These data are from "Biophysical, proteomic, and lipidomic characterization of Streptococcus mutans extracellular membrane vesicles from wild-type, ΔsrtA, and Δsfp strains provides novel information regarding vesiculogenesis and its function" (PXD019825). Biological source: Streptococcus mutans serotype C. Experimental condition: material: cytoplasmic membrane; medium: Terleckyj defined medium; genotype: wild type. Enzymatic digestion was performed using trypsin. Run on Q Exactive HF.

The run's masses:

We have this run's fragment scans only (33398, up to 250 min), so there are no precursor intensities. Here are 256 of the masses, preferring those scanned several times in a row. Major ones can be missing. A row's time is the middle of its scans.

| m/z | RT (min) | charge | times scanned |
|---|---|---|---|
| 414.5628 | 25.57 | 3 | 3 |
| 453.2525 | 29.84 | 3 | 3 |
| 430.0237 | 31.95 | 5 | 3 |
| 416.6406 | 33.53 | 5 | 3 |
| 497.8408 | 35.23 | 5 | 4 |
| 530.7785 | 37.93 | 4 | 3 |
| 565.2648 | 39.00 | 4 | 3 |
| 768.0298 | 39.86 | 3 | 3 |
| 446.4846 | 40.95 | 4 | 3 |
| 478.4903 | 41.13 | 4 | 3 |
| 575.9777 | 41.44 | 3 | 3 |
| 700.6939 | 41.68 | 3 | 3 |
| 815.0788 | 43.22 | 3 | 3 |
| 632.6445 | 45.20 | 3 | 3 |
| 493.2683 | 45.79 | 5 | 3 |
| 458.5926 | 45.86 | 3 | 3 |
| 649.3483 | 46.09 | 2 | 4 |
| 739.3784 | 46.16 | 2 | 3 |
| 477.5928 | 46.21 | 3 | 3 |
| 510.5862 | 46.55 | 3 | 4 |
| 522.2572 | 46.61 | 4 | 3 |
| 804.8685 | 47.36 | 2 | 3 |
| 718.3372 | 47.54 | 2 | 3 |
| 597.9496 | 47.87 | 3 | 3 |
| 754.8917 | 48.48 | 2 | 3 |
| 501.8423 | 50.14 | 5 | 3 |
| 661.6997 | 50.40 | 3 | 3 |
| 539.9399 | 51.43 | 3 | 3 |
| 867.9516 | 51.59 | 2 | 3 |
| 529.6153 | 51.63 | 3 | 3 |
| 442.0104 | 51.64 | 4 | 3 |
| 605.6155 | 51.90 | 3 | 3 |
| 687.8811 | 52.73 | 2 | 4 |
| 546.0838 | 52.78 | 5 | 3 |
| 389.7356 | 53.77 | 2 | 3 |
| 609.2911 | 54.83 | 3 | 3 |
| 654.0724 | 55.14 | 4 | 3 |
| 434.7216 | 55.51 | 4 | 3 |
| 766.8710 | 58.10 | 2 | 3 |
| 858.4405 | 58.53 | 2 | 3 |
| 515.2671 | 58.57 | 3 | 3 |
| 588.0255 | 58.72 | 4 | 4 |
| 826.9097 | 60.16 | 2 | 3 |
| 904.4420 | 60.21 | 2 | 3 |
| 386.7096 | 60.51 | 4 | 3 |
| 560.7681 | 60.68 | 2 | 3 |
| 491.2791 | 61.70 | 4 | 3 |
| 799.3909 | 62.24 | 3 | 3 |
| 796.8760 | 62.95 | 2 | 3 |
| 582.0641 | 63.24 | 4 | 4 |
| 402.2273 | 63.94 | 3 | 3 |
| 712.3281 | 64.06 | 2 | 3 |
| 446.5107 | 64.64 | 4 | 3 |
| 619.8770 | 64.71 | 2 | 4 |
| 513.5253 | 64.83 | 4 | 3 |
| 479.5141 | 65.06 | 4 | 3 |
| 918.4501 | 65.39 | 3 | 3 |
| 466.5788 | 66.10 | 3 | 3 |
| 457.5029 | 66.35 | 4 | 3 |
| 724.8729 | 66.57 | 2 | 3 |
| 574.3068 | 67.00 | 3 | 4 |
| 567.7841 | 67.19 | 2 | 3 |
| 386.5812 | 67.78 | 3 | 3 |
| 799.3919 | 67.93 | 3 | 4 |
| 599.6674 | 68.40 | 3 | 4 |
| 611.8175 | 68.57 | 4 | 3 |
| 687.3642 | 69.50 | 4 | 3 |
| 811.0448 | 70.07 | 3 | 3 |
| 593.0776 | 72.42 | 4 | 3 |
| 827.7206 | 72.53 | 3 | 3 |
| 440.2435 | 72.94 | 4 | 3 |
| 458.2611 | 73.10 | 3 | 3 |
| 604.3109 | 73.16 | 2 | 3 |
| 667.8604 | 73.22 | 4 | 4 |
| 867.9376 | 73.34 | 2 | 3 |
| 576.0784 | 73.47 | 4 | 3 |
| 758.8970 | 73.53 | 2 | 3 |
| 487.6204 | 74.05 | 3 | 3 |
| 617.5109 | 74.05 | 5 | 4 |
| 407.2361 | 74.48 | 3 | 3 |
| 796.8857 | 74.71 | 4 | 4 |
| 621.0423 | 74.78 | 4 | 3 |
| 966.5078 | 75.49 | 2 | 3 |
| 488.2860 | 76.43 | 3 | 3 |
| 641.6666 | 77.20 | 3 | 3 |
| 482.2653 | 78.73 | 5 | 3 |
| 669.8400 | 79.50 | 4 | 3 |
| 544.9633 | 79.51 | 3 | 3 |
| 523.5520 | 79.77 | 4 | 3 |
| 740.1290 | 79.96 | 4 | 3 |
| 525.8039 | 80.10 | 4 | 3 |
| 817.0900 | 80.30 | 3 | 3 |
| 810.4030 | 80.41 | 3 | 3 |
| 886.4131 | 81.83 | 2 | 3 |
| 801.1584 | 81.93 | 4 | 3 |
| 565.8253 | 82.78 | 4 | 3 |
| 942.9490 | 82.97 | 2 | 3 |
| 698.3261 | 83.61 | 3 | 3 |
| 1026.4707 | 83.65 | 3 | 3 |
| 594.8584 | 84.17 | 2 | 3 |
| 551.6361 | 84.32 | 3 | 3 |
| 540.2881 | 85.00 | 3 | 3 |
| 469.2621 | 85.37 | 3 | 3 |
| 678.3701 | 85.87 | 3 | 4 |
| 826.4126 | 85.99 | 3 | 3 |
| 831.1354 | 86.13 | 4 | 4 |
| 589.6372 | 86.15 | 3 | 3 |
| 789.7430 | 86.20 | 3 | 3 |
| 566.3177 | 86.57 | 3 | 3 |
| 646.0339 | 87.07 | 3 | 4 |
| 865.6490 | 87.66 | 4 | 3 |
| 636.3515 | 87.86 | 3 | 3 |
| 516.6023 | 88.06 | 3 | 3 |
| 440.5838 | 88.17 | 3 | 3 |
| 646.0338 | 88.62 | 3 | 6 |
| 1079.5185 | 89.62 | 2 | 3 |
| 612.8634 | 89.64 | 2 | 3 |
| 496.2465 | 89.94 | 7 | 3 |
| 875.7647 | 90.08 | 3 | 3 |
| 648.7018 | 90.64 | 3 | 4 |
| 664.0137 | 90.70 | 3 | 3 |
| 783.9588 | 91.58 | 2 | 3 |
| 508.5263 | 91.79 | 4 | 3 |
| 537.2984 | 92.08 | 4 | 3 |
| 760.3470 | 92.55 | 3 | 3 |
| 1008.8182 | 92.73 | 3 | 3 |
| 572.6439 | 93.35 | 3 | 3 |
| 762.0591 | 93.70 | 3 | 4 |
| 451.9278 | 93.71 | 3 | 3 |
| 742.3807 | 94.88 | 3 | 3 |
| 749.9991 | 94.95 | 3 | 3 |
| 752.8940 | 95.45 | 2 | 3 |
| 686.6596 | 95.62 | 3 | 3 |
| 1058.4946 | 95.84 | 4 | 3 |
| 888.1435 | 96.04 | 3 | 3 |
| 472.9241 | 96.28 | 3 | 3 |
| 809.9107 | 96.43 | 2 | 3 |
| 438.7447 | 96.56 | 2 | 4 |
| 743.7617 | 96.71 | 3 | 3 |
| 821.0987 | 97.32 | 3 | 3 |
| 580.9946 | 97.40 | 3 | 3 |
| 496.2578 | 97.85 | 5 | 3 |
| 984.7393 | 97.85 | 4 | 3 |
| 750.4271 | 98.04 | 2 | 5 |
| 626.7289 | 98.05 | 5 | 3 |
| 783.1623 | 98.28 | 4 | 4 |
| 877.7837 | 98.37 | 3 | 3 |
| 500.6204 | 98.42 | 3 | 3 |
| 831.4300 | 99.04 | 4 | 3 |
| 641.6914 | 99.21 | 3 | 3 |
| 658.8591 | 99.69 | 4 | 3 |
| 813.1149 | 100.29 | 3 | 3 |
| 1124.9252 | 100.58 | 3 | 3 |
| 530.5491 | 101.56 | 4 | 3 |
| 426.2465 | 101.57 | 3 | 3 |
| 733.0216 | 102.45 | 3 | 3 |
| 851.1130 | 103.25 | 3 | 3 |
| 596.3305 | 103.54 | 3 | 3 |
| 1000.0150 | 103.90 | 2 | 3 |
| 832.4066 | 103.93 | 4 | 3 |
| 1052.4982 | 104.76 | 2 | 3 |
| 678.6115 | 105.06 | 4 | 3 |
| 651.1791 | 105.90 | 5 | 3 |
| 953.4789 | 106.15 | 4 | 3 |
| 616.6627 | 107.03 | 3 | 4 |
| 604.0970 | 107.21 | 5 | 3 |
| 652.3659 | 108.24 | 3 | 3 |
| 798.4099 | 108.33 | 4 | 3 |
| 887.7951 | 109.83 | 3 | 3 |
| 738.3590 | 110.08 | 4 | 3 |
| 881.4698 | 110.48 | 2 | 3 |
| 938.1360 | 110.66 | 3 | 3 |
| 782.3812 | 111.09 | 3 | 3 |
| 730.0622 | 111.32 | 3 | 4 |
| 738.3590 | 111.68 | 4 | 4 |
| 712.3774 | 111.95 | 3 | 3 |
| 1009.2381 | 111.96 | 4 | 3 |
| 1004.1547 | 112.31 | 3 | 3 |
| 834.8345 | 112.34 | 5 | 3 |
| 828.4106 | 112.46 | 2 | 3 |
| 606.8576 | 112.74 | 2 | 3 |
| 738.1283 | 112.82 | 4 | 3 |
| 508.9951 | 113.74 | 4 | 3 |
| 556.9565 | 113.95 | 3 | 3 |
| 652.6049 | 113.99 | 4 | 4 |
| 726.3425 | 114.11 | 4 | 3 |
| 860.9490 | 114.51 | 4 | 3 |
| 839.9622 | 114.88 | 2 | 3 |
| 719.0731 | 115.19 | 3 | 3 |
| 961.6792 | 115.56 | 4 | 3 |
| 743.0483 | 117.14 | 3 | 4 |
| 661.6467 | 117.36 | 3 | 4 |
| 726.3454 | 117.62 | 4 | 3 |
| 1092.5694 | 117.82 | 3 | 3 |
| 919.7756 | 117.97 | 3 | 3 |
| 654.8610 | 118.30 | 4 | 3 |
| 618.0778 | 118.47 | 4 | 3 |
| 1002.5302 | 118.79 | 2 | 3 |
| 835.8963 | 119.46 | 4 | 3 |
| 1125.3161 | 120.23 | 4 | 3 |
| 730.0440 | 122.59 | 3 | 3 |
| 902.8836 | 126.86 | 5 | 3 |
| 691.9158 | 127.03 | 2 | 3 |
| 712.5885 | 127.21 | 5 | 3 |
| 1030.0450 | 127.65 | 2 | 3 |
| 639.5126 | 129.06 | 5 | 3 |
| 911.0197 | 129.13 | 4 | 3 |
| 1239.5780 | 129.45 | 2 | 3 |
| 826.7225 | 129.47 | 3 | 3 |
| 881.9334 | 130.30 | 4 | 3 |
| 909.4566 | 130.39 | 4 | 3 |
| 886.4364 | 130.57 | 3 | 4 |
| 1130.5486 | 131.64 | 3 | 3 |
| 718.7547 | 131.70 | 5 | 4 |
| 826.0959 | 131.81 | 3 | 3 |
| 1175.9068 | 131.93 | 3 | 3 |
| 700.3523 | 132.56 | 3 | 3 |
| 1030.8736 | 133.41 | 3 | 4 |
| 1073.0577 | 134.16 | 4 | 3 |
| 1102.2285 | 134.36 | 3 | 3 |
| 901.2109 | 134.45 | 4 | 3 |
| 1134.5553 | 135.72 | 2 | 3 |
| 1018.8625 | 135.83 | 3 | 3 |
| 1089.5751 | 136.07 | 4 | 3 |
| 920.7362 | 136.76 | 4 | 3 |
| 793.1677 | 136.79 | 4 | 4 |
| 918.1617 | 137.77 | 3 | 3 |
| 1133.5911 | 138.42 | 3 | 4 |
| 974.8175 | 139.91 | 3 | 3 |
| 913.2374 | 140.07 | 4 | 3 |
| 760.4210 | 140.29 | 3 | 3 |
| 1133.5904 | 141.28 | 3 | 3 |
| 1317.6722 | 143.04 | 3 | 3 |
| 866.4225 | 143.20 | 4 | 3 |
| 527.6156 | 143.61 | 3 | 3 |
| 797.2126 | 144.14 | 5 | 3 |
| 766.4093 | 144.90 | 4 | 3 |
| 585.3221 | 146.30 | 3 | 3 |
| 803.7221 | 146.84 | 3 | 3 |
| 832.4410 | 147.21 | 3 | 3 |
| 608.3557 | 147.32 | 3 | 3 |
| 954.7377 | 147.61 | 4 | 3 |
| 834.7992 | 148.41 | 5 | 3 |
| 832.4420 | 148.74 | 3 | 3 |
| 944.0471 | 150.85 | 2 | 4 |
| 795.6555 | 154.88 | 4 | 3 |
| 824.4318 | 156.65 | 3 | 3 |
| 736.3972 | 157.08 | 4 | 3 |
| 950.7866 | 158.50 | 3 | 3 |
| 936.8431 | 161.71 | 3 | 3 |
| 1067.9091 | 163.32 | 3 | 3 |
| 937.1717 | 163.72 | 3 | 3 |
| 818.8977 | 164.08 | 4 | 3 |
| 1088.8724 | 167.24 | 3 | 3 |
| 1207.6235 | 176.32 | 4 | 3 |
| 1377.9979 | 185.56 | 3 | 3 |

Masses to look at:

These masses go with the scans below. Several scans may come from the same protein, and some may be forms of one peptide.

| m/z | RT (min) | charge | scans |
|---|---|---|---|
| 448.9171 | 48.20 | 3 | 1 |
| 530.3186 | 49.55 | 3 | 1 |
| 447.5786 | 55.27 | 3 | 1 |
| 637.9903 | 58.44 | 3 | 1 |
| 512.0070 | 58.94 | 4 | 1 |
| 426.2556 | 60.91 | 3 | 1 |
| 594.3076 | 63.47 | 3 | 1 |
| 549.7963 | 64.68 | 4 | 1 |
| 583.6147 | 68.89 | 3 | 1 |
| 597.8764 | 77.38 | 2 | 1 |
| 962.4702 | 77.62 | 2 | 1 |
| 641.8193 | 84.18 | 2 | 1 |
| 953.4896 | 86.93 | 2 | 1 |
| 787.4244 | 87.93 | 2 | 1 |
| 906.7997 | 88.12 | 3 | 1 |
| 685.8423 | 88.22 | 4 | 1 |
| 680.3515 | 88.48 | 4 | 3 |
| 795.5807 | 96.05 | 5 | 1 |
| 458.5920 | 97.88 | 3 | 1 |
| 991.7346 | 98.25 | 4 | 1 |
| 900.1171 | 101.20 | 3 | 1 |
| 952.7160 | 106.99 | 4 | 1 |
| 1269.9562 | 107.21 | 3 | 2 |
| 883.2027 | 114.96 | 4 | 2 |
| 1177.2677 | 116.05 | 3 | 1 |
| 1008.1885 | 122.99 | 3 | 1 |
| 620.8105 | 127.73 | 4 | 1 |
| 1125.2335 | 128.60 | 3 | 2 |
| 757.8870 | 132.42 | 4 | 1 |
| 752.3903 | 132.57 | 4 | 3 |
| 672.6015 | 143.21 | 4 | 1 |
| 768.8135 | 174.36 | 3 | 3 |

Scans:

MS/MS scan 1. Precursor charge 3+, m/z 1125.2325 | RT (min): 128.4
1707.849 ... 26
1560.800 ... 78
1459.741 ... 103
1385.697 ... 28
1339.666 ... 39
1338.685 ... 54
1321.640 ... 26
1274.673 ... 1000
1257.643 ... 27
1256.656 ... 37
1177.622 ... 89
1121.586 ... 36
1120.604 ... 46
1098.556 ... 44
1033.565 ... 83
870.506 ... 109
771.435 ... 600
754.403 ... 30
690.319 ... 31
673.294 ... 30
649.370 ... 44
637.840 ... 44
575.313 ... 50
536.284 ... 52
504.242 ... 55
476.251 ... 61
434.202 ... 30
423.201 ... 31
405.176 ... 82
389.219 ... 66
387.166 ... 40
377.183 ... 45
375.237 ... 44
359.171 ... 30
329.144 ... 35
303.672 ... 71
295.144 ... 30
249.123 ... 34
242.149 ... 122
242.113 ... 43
First choice: IQFFLSQNFNVAEQFTGQPGSYVPVAETVR
Estimated probability: 0.99
Source protein: ATP synthase subunit beta (atpD, P95789)
Assigned peaks:
242.113: int(PGS)
242.149: b2
249.123: int(FT)
295.144: int(FF)
329.144: int(AEQ)
359.171: int(QFT-H2O)
375.237: y3
377.183: int(QFT)
387.166: int(EQF-H2O)
389.219: b3
405.176: int(EQF)
423.201: int(QFF)
434.202: int(QFTG)
476.251: int(FLSQ)
504.242: int(PGSYV)
536.284: b4
575.313: y5
637.840: y12^2
649.370: b5
754.403: y7-NH3
771.435: y7
870.506: y8
1033.565: y9
1120.604: y10
1177.622: y11
1256.656: y12-H2O
1257.643: y12-NH3
1274.673: y12
1321.640: b11-NH3
1338.685: b11
1385.697: y13-NH3
1459.741: y14
1560.800: y15
1707.849: y16

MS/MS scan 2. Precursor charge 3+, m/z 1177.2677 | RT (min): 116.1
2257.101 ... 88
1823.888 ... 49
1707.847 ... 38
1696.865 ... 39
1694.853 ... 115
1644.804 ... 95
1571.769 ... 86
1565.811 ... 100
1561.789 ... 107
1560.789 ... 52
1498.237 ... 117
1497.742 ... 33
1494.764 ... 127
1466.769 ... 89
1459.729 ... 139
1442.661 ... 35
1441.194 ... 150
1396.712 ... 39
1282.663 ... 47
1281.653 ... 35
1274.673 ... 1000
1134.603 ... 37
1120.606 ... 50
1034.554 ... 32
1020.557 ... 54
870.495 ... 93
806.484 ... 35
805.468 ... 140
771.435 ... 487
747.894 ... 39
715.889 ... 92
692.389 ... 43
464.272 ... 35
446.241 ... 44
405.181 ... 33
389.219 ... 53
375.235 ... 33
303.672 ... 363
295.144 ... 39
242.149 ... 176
Relative to scan 1, the neutral mass is about 156.11 Da heavier. Shared peaks include that scan's y3, y7, y8, y10, y12, y14, y15 and y16. Moved by the same mass: that scan's b4 to 692.389 (b5 here), b5 to 805.468 (b6 here), b11 to 1494.764 (b12 here).
First choice: RIQFFLSQNFNVAEQFTGQPGSYVPVAETVR
Estimated probability: 0.99
Source protein: ATP synthase subunit beta (atpD, P95789)
Assigned peaks:
242.149: int(IQ)
295.144: int(FF)
375.235: y3
389.219: int(IQF)
692.389: b5
747.894: b12^2
771.435: y7
805.468: b6
870.495: y8
1020.557: b8
1120.606: y10
1134.603: b9
1274.673: y12
1281.653: b10
1282.663: b10 isotope
1459.729: y14
1494.764: b12
1560.789: y15
1565.811: b13
1694.853: b14
1707.847: y16

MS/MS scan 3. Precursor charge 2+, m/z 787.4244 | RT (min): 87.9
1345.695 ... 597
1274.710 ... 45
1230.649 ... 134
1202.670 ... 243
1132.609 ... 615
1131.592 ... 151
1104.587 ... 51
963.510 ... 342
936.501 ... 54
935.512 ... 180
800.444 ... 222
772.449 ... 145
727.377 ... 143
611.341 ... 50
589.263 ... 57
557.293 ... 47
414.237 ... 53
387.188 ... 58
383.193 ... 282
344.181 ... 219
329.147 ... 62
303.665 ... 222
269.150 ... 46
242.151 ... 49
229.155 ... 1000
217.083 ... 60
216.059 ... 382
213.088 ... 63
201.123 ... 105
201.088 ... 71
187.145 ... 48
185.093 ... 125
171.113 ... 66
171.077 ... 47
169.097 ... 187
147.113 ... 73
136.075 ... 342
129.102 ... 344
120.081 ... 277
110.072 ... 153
First choice: RLTQMGIYPAVDPL
Estimated probability: 0.85
Source protein: ATP synthase subunit beta (atpD, P95789)
Assigned peaks:
136.075: imm(Y)
169.097: int(PA)
171.113: int(GI)
185.093: int(DP-CO)
213.088: int(DP)
229.155: y2
344.181: y3
383.193: int(PAVD)
557.293: b10-H2O^2
611.341: y6
772.449: a7
800.444: b7
935.512: a8
963.510: b8
1131.592: b10
1202.670: a11
1230.649: b11
1345.695: b12

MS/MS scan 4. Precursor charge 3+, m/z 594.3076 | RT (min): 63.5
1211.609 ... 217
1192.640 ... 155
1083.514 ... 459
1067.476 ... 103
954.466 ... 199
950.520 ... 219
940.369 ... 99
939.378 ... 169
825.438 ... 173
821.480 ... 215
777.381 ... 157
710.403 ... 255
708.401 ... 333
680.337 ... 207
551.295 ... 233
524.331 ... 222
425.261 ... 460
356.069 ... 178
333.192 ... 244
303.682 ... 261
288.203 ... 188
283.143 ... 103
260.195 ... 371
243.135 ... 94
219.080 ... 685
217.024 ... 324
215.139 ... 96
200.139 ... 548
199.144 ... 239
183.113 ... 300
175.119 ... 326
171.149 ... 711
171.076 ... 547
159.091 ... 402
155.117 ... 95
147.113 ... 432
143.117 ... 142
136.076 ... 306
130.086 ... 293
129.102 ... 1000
First choice: NLNDLKEEDWVHIR
Estimated probability: 0.90
Source protein: Oligopeptide ABC transporter, ATP-binding protein OppD (oppD, Q8DW22)
Assigned peaks:
159.091: imm(W)
175.119: y1
200.139: a2
288.203: y2
425.261: y3
524.331: y4
710.403: y5
777.381: y12^2
825.438: y6
954.466: y7
1083.514: y8
1211.609: y9

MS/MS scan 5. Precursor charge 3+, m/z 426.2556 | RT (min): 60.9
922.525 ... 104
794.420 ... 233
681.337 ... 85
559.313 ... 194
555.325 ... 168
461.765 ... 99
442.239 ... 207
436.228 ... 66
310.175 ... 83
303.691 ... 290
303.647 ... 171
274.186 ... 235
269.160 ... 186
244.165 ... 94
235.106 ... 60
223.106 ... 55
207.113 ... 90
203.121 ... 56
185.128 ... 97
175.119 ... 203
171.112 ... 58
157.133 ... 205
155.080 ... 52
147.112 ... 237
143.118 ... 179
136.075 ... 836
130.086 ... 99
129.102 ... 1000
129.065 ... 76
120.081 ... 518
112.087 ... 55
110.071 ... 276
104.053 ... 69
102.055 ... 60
First choice: AGLIKLEEIYK
Estimated probability: 0.99
Source protein: DUF536 domain-containing protein (IGS65_005905, A0AAX1K1N8)
Assigned peaks:
102.055: imm(E)
129.065: b2
129.102: y1-H2O
130.086: y1-NH3
136.075: imm(Y)
147.112: y1
310.175: y2
461.765: y7^2
681.337: y5
794.420: y6
922.525: y7

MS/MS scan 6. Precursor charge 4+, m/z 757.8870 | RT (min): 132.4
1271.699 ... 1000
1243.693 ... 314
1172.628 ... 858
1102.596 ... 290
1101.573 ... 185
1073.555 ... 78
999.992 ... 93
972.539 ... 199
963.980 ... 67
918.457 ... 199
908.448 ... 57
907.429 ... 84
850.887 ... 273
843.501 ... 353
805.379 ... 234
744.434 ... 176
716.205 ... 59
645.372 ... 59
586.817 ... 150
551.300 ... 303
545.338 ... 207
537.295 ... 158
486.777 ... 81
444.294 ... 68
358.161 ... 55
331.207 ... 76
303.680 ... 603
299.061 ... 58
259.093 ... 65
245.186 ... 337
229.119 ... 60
First choice: YRELQDIIAILGMDELSDEEKTLVGR, carrying a sodium ion in place of a proton (+21.982 Da) at an undetermined site
Estimated probability: 0.40
Source protein: ATP synthase subunit beta (atpD, P95789), if the peptide is right
Assigned peaks:
331.207: y3
444.294: y4
545.338: y5
805.379: b6
850.887: y15^2
907.429: y16^2
918.457: b7
963.980: y17^2

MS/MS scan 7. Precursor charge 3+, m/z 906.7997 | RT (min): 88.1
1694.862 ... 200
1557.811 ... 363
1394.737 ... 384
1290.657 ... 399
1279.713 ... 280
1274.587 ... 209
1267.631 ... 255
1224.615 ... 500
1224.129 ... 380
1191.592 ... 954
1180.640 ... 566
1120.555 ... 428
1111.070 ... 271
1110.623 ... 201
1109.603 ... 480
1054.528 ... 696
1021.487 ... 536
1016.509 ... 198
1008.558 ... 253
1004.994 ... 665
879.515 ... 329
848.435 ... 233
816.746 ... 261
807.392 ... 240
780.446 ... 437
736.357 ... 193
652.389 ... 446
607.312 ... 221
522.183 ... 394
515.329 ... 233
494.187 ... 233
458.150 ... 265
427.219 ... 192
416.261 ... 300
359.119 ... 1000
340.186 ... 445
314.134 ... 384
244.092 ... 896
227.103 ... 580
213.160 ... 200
First choice: ALSPEIVGQEHYDVATEVQHVLQR
Estimated probability: 0.99
Source protein: ATP synthase subunit beta (atpD, P95789)
Assigned peaks:
213.160: int(IV)
227.103: int(PE)
314.134: int(SPE)
340.186: int(PEI)
416.261: y3
427.219: int(LSPE)
515.329: y4
652.389: y5
780.446: y6
879.515: y7
1004.994: y17^2
1008.558: y8
1054.528: y18^2
1109.603: y9
1111.070: y19^2
1180.640: y10
1224.129: y21^2
1267.631: y22^2
1279.713: y11
1394.737: y12
1557.811: y13
1694.862: y14
Looks chimeric with: NEDYVAVDVAEMDITK [z=2] - b2 244.092, b3 359.119, b4 522.183, y5 607.312, y6 736.357, y7 807.392, y9 1021.487, y10 1120.555, y11 1191.592, y12 1290.657

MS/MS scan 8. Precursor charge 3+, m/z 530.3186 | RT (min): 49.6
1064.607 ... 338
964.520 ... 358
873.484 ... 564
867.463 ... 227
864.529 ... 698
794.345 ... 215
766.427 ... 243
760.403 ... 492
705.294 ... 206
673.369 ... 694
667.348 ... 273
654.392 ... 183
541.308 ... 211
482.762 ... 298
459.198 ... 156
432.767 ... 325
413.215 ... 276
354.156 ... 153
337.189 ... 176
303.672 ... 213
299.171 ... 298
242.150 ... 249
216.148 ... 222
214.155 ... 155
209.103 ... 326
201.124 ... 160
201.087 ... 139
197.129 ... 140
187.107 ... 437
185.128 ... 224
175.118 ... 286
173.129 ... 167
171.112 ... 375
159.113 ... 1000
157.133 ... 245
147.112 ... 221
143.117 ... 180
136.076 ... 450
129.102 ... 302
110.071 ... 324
First choice: IGLQIAEPIIKHEK
Estimated probability: 0.99
Source protein: Oligopeptide ABC transporter, ATP-binding protein OppD (oppD, Q8DW22)
Assigned peaks:
110.071: imm(H)
129.102: y1-H2O
143.117: a2
147.112: y1
171.112: b2
299.171: int(GLQ)
413.215: y3
432.767: y7^2
541.308: y4
654.392: y5
864.529: y7
1064.607: y9
Looks chimeric with: HAYSYTAIMNPTVNSYKR [z=4] - y1 175.118, b2 209.103, b4 459.198, y5 667.348, b7 794.345, y7 867.463, y8 964.520

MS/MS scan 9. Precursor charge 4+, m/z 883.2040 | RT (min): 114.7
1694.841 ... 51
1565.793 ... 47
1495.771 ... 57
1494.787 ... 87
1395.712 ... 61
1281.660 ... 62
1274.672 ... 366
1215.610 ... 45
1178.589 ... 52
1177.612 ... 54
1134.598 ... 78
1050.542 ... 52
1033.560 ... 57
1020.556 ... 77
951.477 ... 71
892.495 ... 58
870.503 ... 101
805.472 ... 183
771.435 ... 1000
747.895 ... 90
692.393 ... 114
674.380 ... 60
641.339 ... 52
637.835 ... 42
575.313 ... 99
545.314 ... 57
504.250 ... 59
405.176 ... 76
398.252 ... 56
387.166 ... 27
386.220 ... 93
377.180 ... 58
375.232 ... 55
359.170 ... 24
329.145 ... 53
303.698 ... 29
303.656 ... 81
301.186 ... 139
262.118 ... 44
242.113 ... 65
The same neutral mass as scan 2, at another charge. Recurring here: scan 2's b12, b12^2, b13, b14, y3, y7, y8 and y12.
First choice: RIQFFLSQNFNVAEQFTGQPGSYVPVAETVR
Estimated probability: 0.99
Source protein: ATP synthase subunit beta (atpD, P95789)
Assigned peaks:
242.113: int(PGS)
262.118: int(NF)
329.145: int(AEQ)
359.170: int(QFT-H2O)
375.232: y3
377.180: int(QFT)
386.220: y7^2
387.166: int(EQF-H2O)
398.252: b3
405.176: int(EQF)
545.314: b4
575.313: y5
637.835: y12^2
641.339: b10^2
674.380: y6
692.393: b5
747.895: b12^2
771.435: y7
805.472: b6
870.503: y8
892.495: b7
1020.556: b8
1033.560: y9
1134.598: b9
1177.612: y11
1274.672: y12
1281.660: b10
1395.712: b11
1494.787: b12
1565.793: b13
1694.841: b14

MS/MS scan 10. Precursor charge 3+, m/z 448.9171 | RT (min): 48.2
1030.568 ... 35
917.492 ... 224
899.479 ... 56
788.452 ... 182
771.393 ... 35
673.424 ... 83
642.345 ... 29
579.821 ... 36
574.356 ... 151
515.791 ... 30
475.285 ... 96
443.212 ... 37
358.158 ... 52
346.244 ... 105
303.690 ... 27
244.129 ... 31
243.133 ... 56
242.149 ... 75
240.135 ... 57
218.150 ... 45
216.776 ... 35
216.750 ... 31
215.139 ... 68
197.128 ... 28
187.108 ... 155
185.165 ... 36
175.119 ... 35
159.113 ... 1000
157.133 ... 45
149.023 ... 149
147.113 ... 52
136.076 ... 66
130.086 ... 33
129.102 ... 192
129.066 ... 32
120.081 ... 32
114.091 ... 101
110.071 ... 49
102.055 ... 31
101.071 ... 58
First choice: SVGAIEDVVEKAK
Estimated probability: 0.99
Source protein: ATP synthase subunit beta (atpD, P95789)
Assigned peaks:
101.071: int(GA-CO)
102.055: imm(E)
129.066: int(GA)
129.102: y1-H2O
130.086: y1-NH3
147.113: y1
159.113: a2
187.108: b2
215.139: int(IE-CO)
218.150: y2
242.149: int(GAI)
243.133: int(IE)
244.129: b3
346.244: y3
358.158: int(IED)
443.212: int(EDVV)
475.285: y4
515.791: y9^2
574.356: y5
579.821: y11^2
673.424: y6
771.393: b8
788.452: y7
899.479: y8-H2O
917.492: y8
1030.568: y9

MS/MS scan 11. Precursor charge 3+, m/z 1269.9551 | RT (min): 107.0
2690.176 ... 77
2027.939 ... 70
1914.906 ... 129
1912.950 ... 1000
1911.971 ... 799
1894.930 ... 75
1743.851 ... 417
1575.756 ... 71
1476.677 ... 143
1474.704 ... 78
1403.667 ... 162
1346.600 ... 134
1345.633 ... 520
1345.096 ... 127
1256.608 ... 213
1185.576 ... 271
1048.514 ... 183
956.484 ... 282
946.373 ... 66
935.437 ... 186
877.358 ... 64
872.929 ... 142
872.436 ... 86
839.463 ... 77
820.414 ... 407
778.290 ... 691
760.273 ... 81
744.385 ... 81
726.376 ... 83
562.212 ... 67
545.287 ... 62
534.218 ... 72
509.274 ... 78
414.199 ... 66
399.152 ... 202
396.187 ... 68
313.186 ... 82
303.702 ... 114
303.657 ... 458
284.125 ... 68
First choice: GSVTSIQAIYVPADDYTDPAPATAFAHLDSTTNLER
Estimated probability: 0.90
Source protein: ATP synthase subunit beta (atpD, P95789)
Assigned peaks:
313.186: int(IQA)
414.199: b5-H2O
545.287: b6
562.212: int(PADDY)
726.376: b8-H2O
744.385: b8
820.414: y7
839.463: b9-H2O
872.436: y16^2
935.437: y8
956.484: y18^2
1048.514: y9
1185.576: y10
1256.608: y11
1345.096: y25^2
1403.667: y12
1474.704: y13
1575.756: y14
1743.851: y16
1894.930: y18-NH3
1911.971: y18

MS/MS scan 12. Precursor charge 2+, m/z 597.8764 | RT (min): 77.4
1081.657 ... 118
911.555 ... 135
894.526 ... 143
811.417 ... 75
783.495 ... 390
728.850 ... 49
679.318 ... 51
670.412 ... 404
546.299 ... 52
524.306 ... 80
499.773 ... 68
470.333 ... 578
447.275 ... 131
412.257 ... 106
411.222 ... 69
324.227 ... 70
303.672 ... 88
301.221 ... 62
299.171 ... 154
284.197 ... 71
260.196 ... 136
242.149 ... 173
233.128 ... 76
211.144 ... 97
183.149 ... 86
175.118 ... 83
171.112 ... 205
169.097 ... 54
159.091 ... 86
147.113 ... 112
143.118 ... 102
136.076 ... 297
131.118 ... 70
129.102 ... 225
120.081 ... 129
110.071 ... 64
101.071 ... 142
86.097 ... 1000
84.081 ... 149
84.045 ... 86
Relative to scan 8, the neutral mass is about 394.20 Da lighter. Recurring here: scan 8's b2 and y1. Moved by the same mass: that scan's y5 to 260.196 (y2 here), y7 to 470.333 (y4 here), y9 to 670.412 (y6 here).
First choice: IGLQIAEPIIK
Estimated probability: 0.99
Source protein: Oligopeptide ABC transporter, ATP-binding protein OppD (oppD, Q8DW22)
Assigned peaks:
84.045: imm(E-H2O)
84.081: imm(K-NH3)
86.097: imm(L/I)
101.071: imm(Q)
129.102: y1-H2O
143.118: a2
147.113: y1
171.112: b2
183.149: int(PI-CO)
211.144: int(PI)
242.149: int(LQ)
260.196: y2
284.197: b3
299.171: int(GLQ)
324.227: int(PII)
411.222: int(IAEP)
412.257: b4
447.275: y8-H2O^2
470.333: y4
670.412: y6
783.495: y7
894.526: y8-NH3
911.555: y8
1081.657: y10

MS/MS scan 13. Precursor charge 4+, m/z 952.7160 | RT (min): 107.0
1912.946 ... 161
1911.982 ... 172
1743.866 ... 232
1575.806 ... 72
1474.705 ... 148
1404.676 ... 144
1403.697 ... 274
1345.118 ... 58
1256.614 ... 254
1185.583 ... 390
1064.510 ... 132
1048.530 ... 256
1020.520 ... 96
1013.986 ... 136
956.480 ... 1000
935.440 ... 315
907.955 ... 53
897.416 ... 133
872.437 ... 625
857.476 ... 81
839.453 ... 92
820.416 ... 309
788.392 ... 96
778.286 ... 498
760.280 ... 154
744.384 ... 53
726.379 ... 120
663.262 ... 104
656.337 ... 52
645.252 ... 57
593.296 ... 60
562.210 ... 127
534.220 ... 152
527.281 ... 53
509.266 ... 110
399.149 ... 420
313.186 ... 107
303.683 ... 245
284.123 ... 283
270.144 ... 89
The same neutral mass as scan 11, in a different charge state and at about the same time. The peaks in common include scan 11's y11, y12, y13, y16, y16^2, y18, y18^2 and y25^2.
First choice: GSVTSIQAIYVPADDYTDPAPATAFAHLDSTTNLER
Estimated probability: 0.90
Source protein: ATP synthase subunit beta (atpD, P95789)
Assigned peaks:
270.144: int(PAT)
284.123: int(PAD)
313.186: int(IQA)
399.149: int(PADD)
527.281: b6-H2O
562.210: int(PADDY)
593.296: y10^2
656.337: b7-NH3
663.262: int(PADDYT)
726.379: b8-H2O
744.384: b8
788.392: y14^2
820.416: y7
839.453: b9-H2O
857.476: b9
872.437: y16^2
907.955: y17^2
935.440: y8
956.480: y18^2
1013.986: y19^2
1020.520: b10
1048.530: y9
1064.510: y20^2
1185.583: y10
1256.614: y11
1345.118: y25^2
1403.697: y12
1474.705: y13
1575.806: y14
1743.866: y16
1911.982: y18

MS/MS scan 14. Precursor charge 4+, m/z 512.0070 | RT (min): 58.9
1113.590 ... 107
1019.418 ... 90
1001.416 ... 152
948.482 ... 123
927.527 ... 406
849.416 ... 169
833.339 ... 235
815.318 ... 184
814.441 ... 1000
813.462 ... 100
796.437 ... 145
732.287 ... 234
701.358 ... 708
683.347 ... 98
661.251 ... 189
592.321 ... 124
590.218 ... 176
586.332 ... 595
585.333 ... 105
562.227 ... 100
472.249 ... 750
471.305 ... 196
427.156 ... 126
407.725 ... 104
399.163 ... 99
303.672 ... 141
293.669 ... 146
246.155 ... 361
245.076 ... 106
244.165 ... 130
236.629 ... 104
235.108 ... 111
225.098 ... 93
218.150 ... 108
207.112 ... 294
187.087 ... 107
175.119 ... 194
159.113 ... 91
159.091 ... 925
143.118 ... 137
First choice: VSDSHYAATWLLDDRAPK
Estimated probability: 0.90
Source protein: Oligopeptide ABC transporter, ATP-binding protein OppD (oppD, Q8DW22)
Assigned peaks:
159.091: imm(W)
159.113: a2
207.112: int(YA-CO)
225.098: int(SH)
235.108: int(YA)
244.165: y2
293.669: y5^2
407.725: y7^2
427.156: int(SDSH)
471.305: y4
586.332: y5
683.347: y6-H2O
701.358: y6
796.437: y7-H2O
814.441: y7
927.527: y8

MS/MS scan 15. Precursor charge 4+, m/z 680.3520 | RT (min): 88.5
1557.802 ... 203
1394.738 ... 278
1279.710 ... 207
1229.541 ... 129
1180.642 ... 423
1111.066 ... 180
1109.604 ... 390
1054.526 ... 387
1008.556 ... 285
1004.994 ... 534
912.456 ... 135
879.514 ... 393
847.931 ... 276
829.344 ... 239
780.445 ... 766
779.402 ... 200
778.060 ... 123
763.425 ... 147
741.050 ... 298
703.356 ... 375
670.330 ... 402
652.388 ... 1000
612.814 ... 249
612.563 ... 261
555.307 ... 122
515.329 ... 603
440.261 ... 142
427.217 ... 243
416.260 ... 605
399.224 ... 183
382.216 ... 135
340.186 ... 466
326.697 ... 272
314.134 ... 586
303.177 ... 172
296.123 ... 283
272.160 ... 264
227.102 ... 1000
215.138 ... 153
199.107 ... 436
The same neutral mass as scan 7, at another charge and at about the same time. Shared peaks include scan 7's y9, y10, y11, y12, y13, y17^2, y18^2 and y19^2.
First choice: ALSPEIVGQEHYDVATEVQHVLQR
Estimated probability: 0.99
Source protein: ATP synthase subunit beta (atpD, P95789)
Assigned peaks:
199.107: int(PE-CO)
227.102: int(PE)
272.160: b3
296.123: int(SPE-H2O)
303.177: y2
314.134: int(SPE)
326.697: y5^2
340.186: int(PEI)
382.216: y6-NH3^2
399.224: int(EIVG)
416.260: y3
427.217: int(LSPE)
440.261: y7^2
515.329: y4
555.307: y9^2
612.563: y21^4
612.814: y21^4 isotope
652.388: y5
670.330: y17^3
703.356: y18^3
741.050: y19^3
763.425: y6-NH3
779.402: y13^2
780.445: y6
847.931: y14^2
879.514: y7
912.456: y15^2
1004.994: y17^2
1008.556: y8
1054.526: y18^2
1109.604: y9
1111.066: y19^2
1180.642: y10
1279.710: y11
1394.738: y12
1557.802: y13

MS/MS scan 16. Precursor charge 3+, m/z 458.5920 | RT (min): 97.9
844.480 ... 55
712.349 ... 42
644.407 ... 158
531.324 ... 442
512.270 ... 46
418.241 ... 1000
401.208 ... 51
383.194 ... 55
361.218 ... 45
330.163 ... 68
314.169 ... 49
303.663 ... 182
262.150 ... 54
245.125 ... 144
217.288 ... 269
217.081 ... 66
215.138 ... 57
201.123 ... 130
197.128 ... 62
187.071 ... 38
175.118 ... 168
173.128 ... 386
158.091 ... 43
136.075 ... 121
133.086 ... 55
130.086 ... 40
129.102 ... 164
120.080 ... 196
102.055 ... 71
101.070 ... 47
First choice: TVSELAEILGVSR
Estimated probability: 0.99
Source protein: DUF536 domain-containing protein (IGS65_005905, A0AAX1K1N8)
Assigned peaks:
102.055: imm(E)
158.091: y1-NH3
173.128: a2
175.118: y1
201.123: b2
217.081: int(SE)
245.125: y2-NH3
262.150: y2
314.169: int(ELA)
330.163: int(SEL)
361.218: y3
418.241: y4
512.270: b5-H2O
531.324: y5
644.407: y6
712.349: b7-H2O
844.480: y8

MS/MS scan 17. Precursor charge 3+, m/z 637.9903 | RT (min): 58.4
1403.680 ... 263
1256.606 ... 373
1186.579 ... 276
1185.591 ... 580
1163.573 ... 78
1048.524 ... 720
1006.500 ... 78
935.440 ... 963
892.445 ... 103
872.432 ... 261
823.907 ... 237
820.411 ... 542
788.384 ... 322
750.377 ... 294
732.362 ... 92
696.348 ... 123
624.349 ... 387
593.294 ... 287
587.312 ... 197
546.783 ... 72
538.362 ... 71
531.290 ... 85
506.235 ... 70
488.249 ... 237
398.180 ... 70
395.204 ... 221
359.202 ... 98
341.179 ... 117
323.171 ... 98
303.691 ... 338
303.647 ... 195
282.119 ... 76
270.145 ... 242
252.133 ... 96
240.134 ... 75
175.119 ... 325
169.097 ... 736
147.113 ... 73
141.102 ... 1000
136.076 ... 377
Relative to scan 13, this peptide measures about 1895.89 Da lighter. Recurring here: scan 13's y8, y9, y10, y10^2, y11, y12, y14^2 and y16^2.
First choice: PAPATAFAHLDSTTNLER
Estimated probability: 0.99
Source protein: ATP synthase subunit beta (atpD, P95789)
Assigned peaks:
141.102: a2
169.097: b2
175.119: y1
240.134: int(APA)
252.133: int(PAT-H2O)
270.145: int(PAT)
341.179: int(APAT)
488.249: int(PATAF)
531.290: y4
546.783: b11^2
593.294: y10^2
788.384: y14^2
820.411: y7
823.907: y15^2
872.432: y16^2
935.440: y8
1048.524: y9
1185.591: y10
1256.606: y11
1403.680: y12

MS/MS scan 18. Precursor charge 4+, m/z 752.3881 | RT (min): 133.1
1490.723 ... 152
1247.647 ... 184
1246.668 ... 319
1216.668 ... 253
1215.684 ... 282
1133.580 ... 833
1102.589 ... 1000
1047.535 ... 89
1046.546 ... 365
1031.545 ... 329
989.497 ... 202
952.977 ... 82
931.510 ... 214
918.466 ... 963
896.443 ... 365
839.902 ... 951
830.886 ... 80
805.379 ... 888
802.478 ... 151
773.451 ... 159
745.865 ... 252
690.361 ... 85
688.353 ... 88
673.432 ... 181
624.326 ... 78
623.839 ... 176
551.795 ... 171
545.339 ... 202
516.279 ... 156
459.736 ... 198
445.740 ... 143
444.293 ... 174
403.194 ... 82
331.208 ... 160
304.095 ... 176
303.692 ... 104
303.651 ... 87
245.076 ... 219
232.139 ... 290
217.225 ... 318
First choice: YRELQDIIAILGMDELSDEEKTLVGR
Estimated probability: 0.99
Source protein: ATP synthase subunit beta (atpD, P95789)
Assigned peaks:
232.139: y2
245.076: int(DE)
304.095: int(GMD)
331.208: y3
403.194: b6^2
444.293: y4
459.736: b7^2
516.279: b8^2
545.339: y5
551.795: b9^2
623.839: y11^2
673.432: y6
688.353: y12^2
690.361: b5
745.865: y13^2
802.478: y7
805.379: b6
830.886: y15-H2O^2
839.902: y15^2
896.443: y16^2
918.466: b7
931.510: y8
952.977: y17^2
1031.545: b8
1046.546: y9
1102.589: b9
1133.580: y10
1215.684: b10
1246.668: y11
1490.723: y13

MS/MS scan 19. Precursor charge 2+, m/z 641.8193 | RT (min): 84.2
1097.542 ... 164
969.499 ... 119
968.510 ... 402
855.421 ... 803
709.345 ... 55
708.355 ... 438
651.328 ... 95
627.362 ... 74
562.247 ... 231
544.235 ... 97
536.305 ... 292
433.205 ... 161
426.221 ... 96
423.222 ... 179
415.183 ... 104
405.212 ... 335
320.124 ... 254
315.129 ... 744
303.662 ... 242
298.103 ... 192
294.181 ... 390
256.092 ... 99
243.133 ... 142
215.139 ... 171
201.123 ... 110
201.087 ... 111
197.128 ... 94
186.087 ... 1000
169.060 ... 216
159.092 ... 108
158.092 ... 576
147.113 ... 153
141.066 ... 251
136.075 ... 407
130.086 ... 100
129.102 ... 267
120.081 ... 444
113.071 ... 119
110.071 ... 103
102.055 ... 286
First choice: NAEIFGDIEFK
Estimated probability: 0.99
Source protein: Oligopeptide ABC transporter, ATP-binding protein OppD (oppD, Q8DW22)
Assigned peaks:
102.055: imm(E)
120.081: imm(F)
129.102: y1-H2O
130.086: y1-NH3
147.113: y1
158.092: a2
169.060: b2-NH3
186.087: b2
201.087: int(AE)
215.139: int(EI-CO)
243.133: int(EI)
294.181: y2
298.103: b3-NH3
315.129: b3
320.124: int(FGD)
405.212: y3-H2O
415.183: int(GDIE)
423.222: y3
433.205: int(IFGD)
536.305: y4
651.328: y5
708.355: y6
855.421: y7
968.510: y8
1097.542: y9

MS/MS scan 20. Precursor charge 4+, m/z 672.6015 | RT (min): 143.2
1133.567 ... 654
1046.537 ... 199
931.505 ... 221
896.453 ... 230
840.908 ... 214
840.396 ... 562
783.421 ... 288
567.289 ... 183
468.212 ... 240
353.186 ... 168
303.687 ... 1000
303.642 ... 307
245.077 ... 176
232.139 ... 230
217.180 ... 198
Against scan 18, this peptide measures about 319.15 Da lighter. The peaks in common include scan 18's y2, y8, y9, y10 and y16^2.
First choice: ELQDIIAILGMDELSDEEKTLVGR
Estimated probability: 0.90
Source protein: ATP synthase subunit beta (atpD, P95789)
Assigned peaks:
232.139: y2
245.077: int(DE)
353.186: b3-H2O
468.212: b4-H2O
567.289: y10^2
783.421: b7
896.453: y16^2
931.505: y8
1046.537: y9
1133.567: y10

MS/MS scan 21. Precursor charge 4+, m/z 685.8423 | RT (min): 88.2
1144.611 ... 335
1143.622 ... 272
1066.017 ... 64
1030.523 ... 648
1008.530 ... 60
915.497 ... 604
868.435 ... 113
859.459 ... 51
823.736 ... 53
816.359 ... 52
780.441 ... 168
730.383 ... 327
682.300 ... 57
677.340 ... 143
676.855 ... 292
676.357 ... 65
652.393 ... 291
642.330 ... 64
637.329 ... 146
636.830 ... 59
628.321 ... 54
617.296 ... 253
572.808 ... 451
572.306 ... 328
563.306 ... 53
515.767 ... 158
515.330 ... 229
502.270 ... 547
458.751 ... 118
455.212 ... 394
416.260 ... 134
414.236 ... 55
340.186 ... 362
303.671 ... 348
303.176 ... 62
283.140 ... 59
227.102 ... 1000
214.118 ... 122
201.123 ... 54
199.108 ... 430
First choice: ALSPEIVGQEHYDVATEVQHVLQR with a sodium ion in place of a proton (+21.982 Da); the site is not settled
Estimated probability: 0.40
Source protein: ATP synthase subunit beta (atpD, P95789), if the peptide is right
Assigned peaks:
303.176: y2
416.260: y3
515.330: y4
515.767: y8^2
642.330: y11-H2O^2
652.393: y5
780.441: y6
823.736: y21^3
1030.523: y8

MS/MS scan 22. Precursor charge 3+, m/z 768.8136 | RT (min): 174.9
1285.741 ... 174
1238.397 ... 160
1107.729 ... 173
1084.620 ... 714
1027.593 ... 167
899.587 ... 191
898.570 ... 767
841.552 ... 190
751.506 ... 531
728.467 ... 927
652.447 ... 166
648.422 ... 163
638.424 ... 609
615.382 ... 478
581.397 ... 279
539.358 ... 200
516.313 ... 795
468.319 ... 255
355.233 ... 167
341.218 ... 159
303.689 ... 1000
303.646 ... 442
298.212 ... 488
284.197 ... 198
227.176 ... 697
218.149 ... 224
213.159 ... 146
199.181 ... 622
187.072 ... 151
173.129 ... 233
First choice: ILALGIAVLGVSLGEGILVANIAK
Estimated probability: 0.99
Source protein: ATP synthase subunit c (atpE, P95783)
Assigned peaks:
187.072: int(GE)
199.181: a2
213.159: int(VL)
218.149: y2
227.176: b2
284.197: int(LGI)
298.212: b3
341.218: int(GIAV)
355.233: int(LALG)
468.319: b5
516.313: y5
581.397: b6
615.382: y6
652.447: b7
728.467: y7
751.506: b8
841.552: y8
898.570: y9
1084.620: y11

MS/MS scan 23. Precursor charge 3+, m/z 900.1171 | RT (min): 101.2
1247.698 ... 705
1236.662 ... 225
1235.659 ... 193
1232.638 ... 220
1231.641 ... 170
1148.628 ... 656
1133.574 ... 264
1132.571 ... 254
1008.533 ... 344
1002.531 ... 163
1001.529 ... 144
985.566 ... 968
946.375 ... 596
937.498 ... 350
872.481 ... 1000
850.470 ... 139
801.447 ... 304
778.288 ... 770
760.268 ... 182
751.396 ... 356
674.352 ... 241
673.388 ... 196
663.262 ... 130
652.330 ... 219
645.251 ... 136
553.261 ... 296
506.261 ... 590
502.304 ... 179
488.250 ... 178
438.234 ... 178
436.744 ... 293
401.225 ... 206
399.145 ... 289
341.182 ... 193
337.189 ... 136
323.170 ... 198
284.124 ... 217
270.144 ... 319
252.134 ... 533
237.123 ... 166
First choice: KGSVTSIQAIYVPADDYTDPAPATAF
Estimated probability: 0.90
Source protein: ATP synthase subunit beta (atpD, P95789)
Assigned peaks:
237.123: y2
252.134: int(PAT-H2O)
270.144: int(PAT)
284.124: int(PAD)
337.189: int(PAPA)
341.182: int(APAT)
401.225: b8^2
436.744: b9^2
438.234: int(PAPAT)
488.250: y5-H2O
506.261: y5
663.262: int(PADDYT)
673.388: b7
674.352: y7
801.447: b8
872.481: b9
985.566: b10
1148.628: b11
1247.698: b12

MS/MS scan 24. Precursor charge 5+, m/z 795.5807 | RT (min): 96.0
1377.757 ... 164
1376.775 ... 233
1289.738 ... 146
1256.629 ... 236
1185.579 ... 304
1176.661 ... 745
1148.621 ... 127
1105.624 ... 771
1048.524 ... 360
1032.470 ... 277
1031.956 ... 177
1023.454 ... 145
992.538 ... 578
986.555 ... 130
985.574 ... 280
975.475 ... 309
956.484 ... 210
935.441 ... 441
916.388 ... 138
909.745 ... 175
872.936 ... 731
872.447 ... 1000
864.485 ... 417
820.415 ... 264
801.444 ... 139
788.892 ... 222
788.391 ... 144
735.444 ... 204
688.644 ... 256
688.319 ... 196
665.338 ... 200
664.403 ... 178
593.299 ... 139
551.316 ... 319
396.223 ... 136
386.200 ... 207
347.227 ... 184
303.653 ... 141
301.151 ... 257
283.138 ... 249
First choice: KGSVTSIQAIYVPADDYTDPAPATAFAHLDSTTNLER plus a calcium ion in place of two protons (+37.947 Da), site not determined
Estimated probability: 0.40
Source protein: ATP synthase subunit beta (atpD, P95789), if the peptide is right
Assigned peaks:
593.299: y10^2
788.391: y14^2
788.892: y14^2 isotope
801.444: b8
820.415: y7
872.447: y16^2
909.745: y25^3
935.441: y8
956.484: y18^2
985.574: b10
1023.454: b19-NH3^2
1031.956: b19^2
1048.524: y9
1148.621: b11
1185.579: y10
1256.629: y11

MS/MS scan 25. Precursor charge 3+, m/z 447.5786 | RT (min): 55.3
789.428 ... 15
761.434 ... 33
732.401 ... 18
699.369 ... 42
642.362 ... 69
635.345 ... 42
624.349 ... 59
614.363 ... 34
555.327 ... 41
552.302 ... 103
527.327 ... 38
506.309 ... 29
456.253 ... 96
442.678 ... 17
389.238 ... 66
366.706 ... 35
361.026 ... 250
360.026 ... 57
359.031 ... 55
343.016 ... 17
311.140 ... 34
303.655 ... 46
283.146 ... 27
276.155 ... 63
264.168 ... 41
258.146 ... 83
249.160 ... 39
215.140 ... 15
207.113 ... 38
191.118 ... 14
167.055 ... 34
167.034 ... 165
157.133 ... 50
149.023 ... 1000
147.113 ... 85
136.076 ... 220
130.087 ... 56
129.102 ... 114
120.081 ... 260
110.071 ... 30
First choice: AIRDVSFYLEK
Estimated probability: 0.99
Source protein: Oligopeptide ABC transporter, ATP-binding protein OppD (oppD, Q8DW22)
Assigned peaks:
120.081: imm(F)
129.102: y1-H2O
130.087: y1-NH3
136.076: imm(Y)
147.113: y1
157.133: a2
258.146: y2-H2O
276.155: y2
389.238: y3
456.253: b4
527.327: a5
552.302: y4
555.327: b5
614.363: a6
624.349: b6-H2O
635.345: y10^2
642.362: b6
699.369: y5
761.434: a7
789.428: b7

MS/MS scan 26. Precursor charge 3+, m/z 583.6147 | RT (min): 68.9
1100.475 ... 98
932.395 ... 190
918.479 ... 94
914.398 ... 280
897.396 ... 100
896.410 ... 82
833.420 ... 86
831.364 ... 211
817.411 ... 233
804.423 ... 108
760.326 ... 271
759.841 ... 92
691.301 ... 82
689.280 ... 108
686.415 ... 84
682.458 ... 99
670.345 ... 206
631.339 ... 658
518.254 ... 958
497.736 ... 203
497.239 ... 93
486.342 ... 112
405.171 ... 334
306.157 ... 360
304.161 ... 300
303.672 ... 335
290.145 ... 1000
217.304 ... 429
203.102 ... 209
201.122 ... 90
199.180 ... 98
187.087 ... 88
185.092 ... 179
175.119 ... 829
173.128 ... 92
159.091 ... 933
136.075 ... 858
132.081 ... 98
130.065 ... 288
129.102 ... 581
Relative to scan 14, this peptide measures about 296.18 Da lighter. Moved by the same mass: scan 14's y6 to 405.171 (y3 here), y7 to 518.254 (y4 here), y8 to 631.339 (y5 here).
First choice: VSDSHYAATWLLDDR
Estimated probability: 0.99
Source protein: Oligopeptide ABC transporter, ATP-binding protein OppD (oppD, Q8DW22)
Assigned peaks:
136.075: imm(Y)
159.091: imm(W)
175.119: y1
290.145: y2
405.171: y3
518.254: y4
631.339: y5
689.280: b6
760.326: b7
817.411: y6
831.364: b8
914.398: b9-H2O
918.479: y7
932.395: b9
1100.475: b10-H2O

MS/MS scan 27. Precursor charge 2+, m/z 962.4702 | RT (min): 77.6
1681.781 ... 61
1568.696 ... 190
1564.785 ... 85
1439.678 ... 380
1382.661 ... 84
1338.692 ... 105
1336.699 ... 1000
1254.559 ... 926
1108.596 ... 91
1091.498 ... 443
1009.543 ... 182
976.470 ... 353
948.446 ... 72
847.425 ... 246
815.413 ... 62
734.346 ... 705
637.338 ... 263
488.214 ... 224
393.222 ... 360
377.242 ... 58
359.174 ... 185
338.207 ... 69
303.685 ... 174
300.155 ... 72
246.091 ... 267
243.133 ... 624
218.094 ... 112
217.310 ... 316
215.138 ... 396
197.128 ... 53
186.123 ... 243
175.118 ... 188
First choice: EILEGKYDELPEDAFR
Estimated probability: 0.99
Source protein: ATP synthase subunit beta (atpD, P95789)
Assigned peaks:
175.118: y1
186.123: int(GK)
215.138: a2
243.133: b2
300.155: int(LEG)
338.207: b3-H2O
393.222: y3
734.346: y6
847.425: y7
976.470: y8
1091.498: y9
1254.559: y10
1382.661: y11
1439.678: y12
1681.781: y14
Looks chimeric with: NMIEVPMVGTTIPHEVR [z=2] - b2 246.091, b3 359.174, b4 488.214, y5 637.338, y9 1009.543, y12 1336.699

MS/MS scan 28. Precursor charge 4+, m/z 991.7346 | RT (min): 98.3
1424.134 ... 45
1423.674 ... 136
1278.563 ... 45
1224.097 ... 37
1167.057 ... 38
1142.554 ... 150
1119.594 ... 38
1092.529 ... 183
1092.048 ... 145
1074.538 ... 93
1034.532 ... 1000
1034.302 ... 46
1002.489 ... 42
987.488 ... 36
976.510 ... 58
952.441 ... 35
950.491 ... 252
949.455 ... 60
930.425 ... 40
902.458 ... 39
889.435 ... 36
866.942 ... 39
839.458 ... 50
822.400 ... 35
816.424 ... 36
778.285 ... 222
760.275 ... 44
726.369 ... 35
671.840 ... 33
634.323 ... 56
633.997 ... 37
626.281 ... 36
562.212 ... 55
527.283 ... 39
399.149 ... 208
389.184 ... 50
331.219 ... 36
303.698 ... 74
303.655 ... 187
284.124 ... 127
Compared with scan 13, the neutral mass is about 156.07 Da heavier. Shifted by that mass, divided by the ion's charge: scan 13's y7 to 976.510 (y8 here), y16^2 to 950.491 (y17^2 here), y18^2 to 1034.532 (y19^2 here), y19^2 to 1092.048 (y20^2 here), y20^2 to 1142.554 (y21^2 here).
First choice: GSVTSIQAIYVPADDYTDPAPATAFAHLDSTTNLERR
Estimated probability: 0.60
Source protein: ATP synthase subunit beta (atpD, P95789), if the peptide is right
Assigned peaks:
284.124: int(PAD)
331.219: y2
399.149: int(PADD)
527.283: b6-H2O
562.212: int(PADDY)
633.997: y17^3
726.369: b8-H2O
839.458: b9-H2O
950.491: y17^2
976.510: y8
987.488: precursor-NH3^4
1034.532: y19^2
1074.538: y9-NH3
1092.048: y20^2
1119.594: b11
1142.554: y21^2
1224.097: y22^2

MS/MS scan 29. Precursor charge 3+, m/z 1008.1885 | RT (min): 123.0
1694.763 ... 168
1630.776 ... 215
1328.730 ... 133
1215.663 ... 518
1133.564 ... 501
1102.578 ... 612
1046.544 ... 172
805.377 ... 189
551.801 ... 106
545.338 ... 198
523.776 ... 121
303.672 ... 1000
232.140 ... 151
Relative to scan 18, the neutral mass is about 16.02 Da heavier. Recurring here: that scan's b6, b9, b9^2, b10, y2, y5, y9 and y10.
First choice: YRELQDIIAILGM[Oxidation]DELSDEEKTLVGR
Estimated probability: 0.90
Source protein: ATP synthase subunit beta (atpD, P95789)
Assigned peaks:
232.140: y2
523.776: y9^2
545.338: y5
551.801: b9^2
805.377: b6
1046.544: y9
1102.578: b9
1133.564: y10
1215.663: b10
1328.730: b11
1630.776: b14-NH3
1694.763: y15

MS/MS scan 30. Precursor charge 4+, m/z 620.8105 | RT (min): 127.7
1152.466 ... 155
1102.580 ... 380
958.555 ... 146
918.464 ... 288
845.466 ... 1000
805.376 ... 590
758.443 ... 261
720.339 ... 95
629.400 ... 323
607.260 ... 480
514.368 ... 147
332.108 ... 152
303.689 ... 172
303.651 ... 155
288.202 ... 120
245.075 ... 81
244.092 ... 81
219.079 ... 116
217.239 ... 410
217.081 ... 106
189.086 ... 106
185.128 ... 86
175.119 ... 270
Relative to scan 18, the neutral mass is about 526.31 Da lighter. Shared peaks include that scan's b6, b7 and b9. Shifted by that mass: scan 18's y10 to 607.260 (y5 here).
First choice: YRELQDIIAILGMDELSDEEK
Estimated probability: 0.90
Source protein: ATP synthase subunit beta (atpD, P95789)
Assigned peaks:
332.108: int(SDE)
607.260: y5
720.339: y6
805.376: b6
918.464: b7
1102.580: b9
1152.466: y10
Looks chimeric with: DMQDTFYISEDILLR [z=3] - y1 175.119, y2 288.202, y4 514.368, y5 629.400, y7 845.466, y8 958.555

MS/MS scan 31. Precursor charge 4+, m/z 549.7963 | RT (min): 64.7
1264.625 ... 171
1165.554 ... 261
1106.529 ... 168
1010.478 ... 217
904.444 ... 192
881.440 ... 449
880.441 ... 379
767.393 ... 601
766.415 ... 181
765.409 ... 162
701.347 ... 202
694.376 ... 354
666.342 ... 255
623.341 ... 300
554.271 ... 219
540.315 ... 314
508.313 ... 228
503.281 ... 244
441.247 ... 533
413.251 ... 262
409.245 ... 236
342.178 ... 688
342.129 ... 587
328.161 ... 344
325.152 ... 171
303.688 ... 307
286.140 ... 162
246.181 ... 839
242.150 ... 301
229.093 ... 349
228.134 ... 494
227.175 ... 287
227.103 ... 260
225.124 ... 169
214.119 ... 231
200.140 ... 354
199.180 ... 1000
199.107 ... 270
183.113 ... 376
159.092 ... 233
First choice: ILQVNNLHVNFHTYAGEVK
Estimated probability: 0.99
Source protein: Oligopeptide ABC transporter, ATP-binding protein OppD (oppD, Q8DW22)
Assigned peaks:
199.180: a2
227.175: b2
246.181: y2
286.140: int(GEV)
328.161: int(VNN)
342.178: int(QVN)
441.247: int(VNNL)
503.281: y5
666.342: y6
701.347: y12^2
767.393: y7
904.444: y8
1165.554: y10
1264.625: y11

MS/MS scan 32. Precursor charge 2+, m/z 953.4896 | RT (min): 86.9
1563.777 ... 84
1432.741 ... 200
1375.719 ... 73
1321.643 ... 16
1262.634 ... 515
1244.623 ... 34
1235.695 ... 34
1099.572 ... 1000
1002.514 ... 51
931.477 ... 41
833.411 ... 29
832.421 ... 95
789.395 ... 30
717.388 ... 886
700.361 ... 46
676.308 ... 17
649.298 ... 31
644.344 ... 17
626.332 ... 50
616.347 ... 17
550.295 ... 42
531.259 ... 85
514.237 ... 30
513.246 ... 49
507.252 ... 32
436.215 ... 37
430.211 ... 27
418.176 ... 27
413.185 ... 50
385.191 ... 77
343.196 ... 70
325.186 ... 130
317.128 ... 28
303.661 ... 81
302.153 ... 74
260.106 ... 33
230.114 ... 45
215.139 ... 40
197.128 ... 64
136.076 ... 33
First choice: LTQMGIYPAVDPLASSSR
Estimated probability: 0.99
Source protein: ATP synthase subunit beta (atpD, P95789)
Assigned peaks:
136.076: imm(Y)
197.128: b2-H2O
215.139: b2
230.114: int(TQ)
260.106: int(QM)
302.153: int(MGI)
317.128: int(QMG)
325.186: b3-H2O
343.196: b3
418.176: int(TQMG)
430.211: int(QMGI)
436.215: y4
507.252: y5
513.246: b5-H2O
514.237: b5-NH3
531.259: b5
550.295: y11^2
616.347: a6
626.332: b6-H2O
644.344: b6
700.361: y7-NH3
717.388: y7
789.395: b7-H2O
832.421: y8
931.477: y9
1002.514: y10
1099.572: y11
1244.623: y12-H2O
1262.634: y12
1375.719: y13
1432.741: y14
1563.777: y15

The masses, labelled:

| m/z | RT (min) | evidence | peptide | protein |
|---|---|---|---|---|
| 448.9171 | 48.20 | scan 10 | SVGAIEDVVEKAK | atpD |
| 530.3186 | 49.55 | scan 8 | IGLQIAEPIIKHEK | oppD |
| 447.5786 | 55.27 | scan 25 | AIRDVSFYLEK | oppD |
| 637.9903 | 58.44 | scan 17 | PAPATAFAHLDSTTNLER | atpD |
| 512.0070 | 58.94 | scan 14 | VSDSHYAATWLLDDRAPK | oppD |
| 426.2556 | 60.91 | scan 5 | AGLIKLEEIYK | DUF536 domain-containing protein (A0AAX1K1N8) |
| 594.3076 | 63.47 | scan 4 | NLNDLKEEDWVHIR | oppD |
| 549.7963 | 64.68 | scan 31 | ILQVNNLHVNFHTYAGEVK | oppD |
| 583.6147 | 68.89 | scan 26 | VSDSHYAATWLLDDR | oppD |
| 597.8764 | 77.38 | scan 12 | IGLQIAEPIIK | oppD |
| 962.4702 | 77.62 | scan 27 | EILEGKYDELPEDAFR | atpD |
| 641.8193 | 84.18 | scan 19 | NAEIFGDIEFK | oppD |
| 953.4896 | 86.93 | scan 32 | LTQMGIYPAVDPLASSSR | atpD |
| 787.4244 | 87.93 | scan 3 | RLTQMGIYPAVDPL | atpD |
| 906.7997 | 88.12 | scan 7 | ALSPEIVGQEHYDVATEVQHVLQR | atpD |
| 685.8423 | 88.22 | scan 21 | ALSPEIVGQEHYDVATEVQHVLQR plus a sodium ion in place of a proton (+21.982 Da), site not determined (only a guess) | atpD, if the peptide is right |
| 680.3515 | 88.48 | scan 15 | ALSPEIVGQEHYDVATEVQHVLQR | atpD |
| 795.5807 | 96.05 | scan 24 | KGSVTSIQAIYVPADDYTDPAPATAFAHLDSTTNLER plus a calcium ion in place of two protons (+37.947 Da), site not determined (only a guess) | atpD, if the peptide is right |
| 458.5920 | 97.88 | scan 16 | TVSELAEILGVSR | DUF536 domain-containing protein (A0AAX1K1N8) |
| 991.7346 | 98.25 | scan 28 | GSVTSIQAIYVPADDYTDPAPATAFAHLDSTTNLERR (uncertain) | atpD, if the peptide is right |
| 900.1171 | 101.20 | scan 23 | KGSVTSIQAIYVPADDYTDPAPATAF | atpD |
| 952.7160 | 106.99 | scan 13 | GSVTSIQAIYVPADDYTDPAPATAFAHLDSTTNLER | atpD |
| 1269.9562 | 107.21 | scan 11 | GSVTSIQAIYVPADDYTDPAPATAFAHLDSTTNLER | atpD |
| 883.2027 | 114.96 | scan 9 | RIQFFLSQNFNVAEQFTGQPGSYVPVAETVR | atpD |
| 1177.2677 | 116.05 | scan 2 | RIQFFLSQNFNVAEQFTGQPGSYVPVAETVR | atpD |
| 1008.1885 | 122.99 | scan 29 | YRELQDIIAILGM[Oxidation]DELSDEEKTLVGR | atpD |
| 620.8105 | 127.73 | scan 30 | YRELQDIIAILGMDELSDEEK | atpD |
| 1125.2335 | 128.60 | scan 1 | IQFFLSQNFNVAEQFTGQPGSYVPVAETVR | atpD |
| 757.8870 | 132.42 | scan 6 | YRELQDIIAILGMDELSDEEKTLVGR with a sodium ion in place of a proton (+21.982 Da) (unlocalised) (only a guess) | atpD, if the peptide is right |
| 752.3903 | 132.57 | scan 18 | YRELQDIIAILGMDELSDEEKTLVGR | atpD |
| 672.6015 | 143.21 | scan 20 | ELQDIIAILGMDELSDEEKTLVGR | atpD |
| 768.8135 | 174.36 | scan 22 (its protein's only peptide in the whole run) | ILALGIAVLGVSLGEGILVANIAK | atpE (rests on one peptide) |

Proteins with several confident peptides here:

- Scans 1, 2, 3, 7, 9, 10, 11, 13, 15, 17, 18, 20, 23, 27, 29, 30 and 32: 13 peptides of ATP synthase subunit beta (atpD, P95789). These scans cover residues 294-399, 402-432 and 436-464 of its 468 residues. Scans 6, 21, 24 and 28 may belong here too.
- Scans 4, 8, 12, 14, 19, 25, 26 and 31: 8 peptides of Oligopeptide ABC transporter, ATP-binding protein OppD (oppD, Q8DW22). These scans cover residues 6-35, 63-73, 76-89, 110-123 and 309-326 of its 350 residues.
- Scans 5 and 16: 2 peptides of DUF536 domain-containing protein (IGS65_005905, A0AAX1K1N8). These scans cover residues 6-18 and 46-56 of its 171 residues.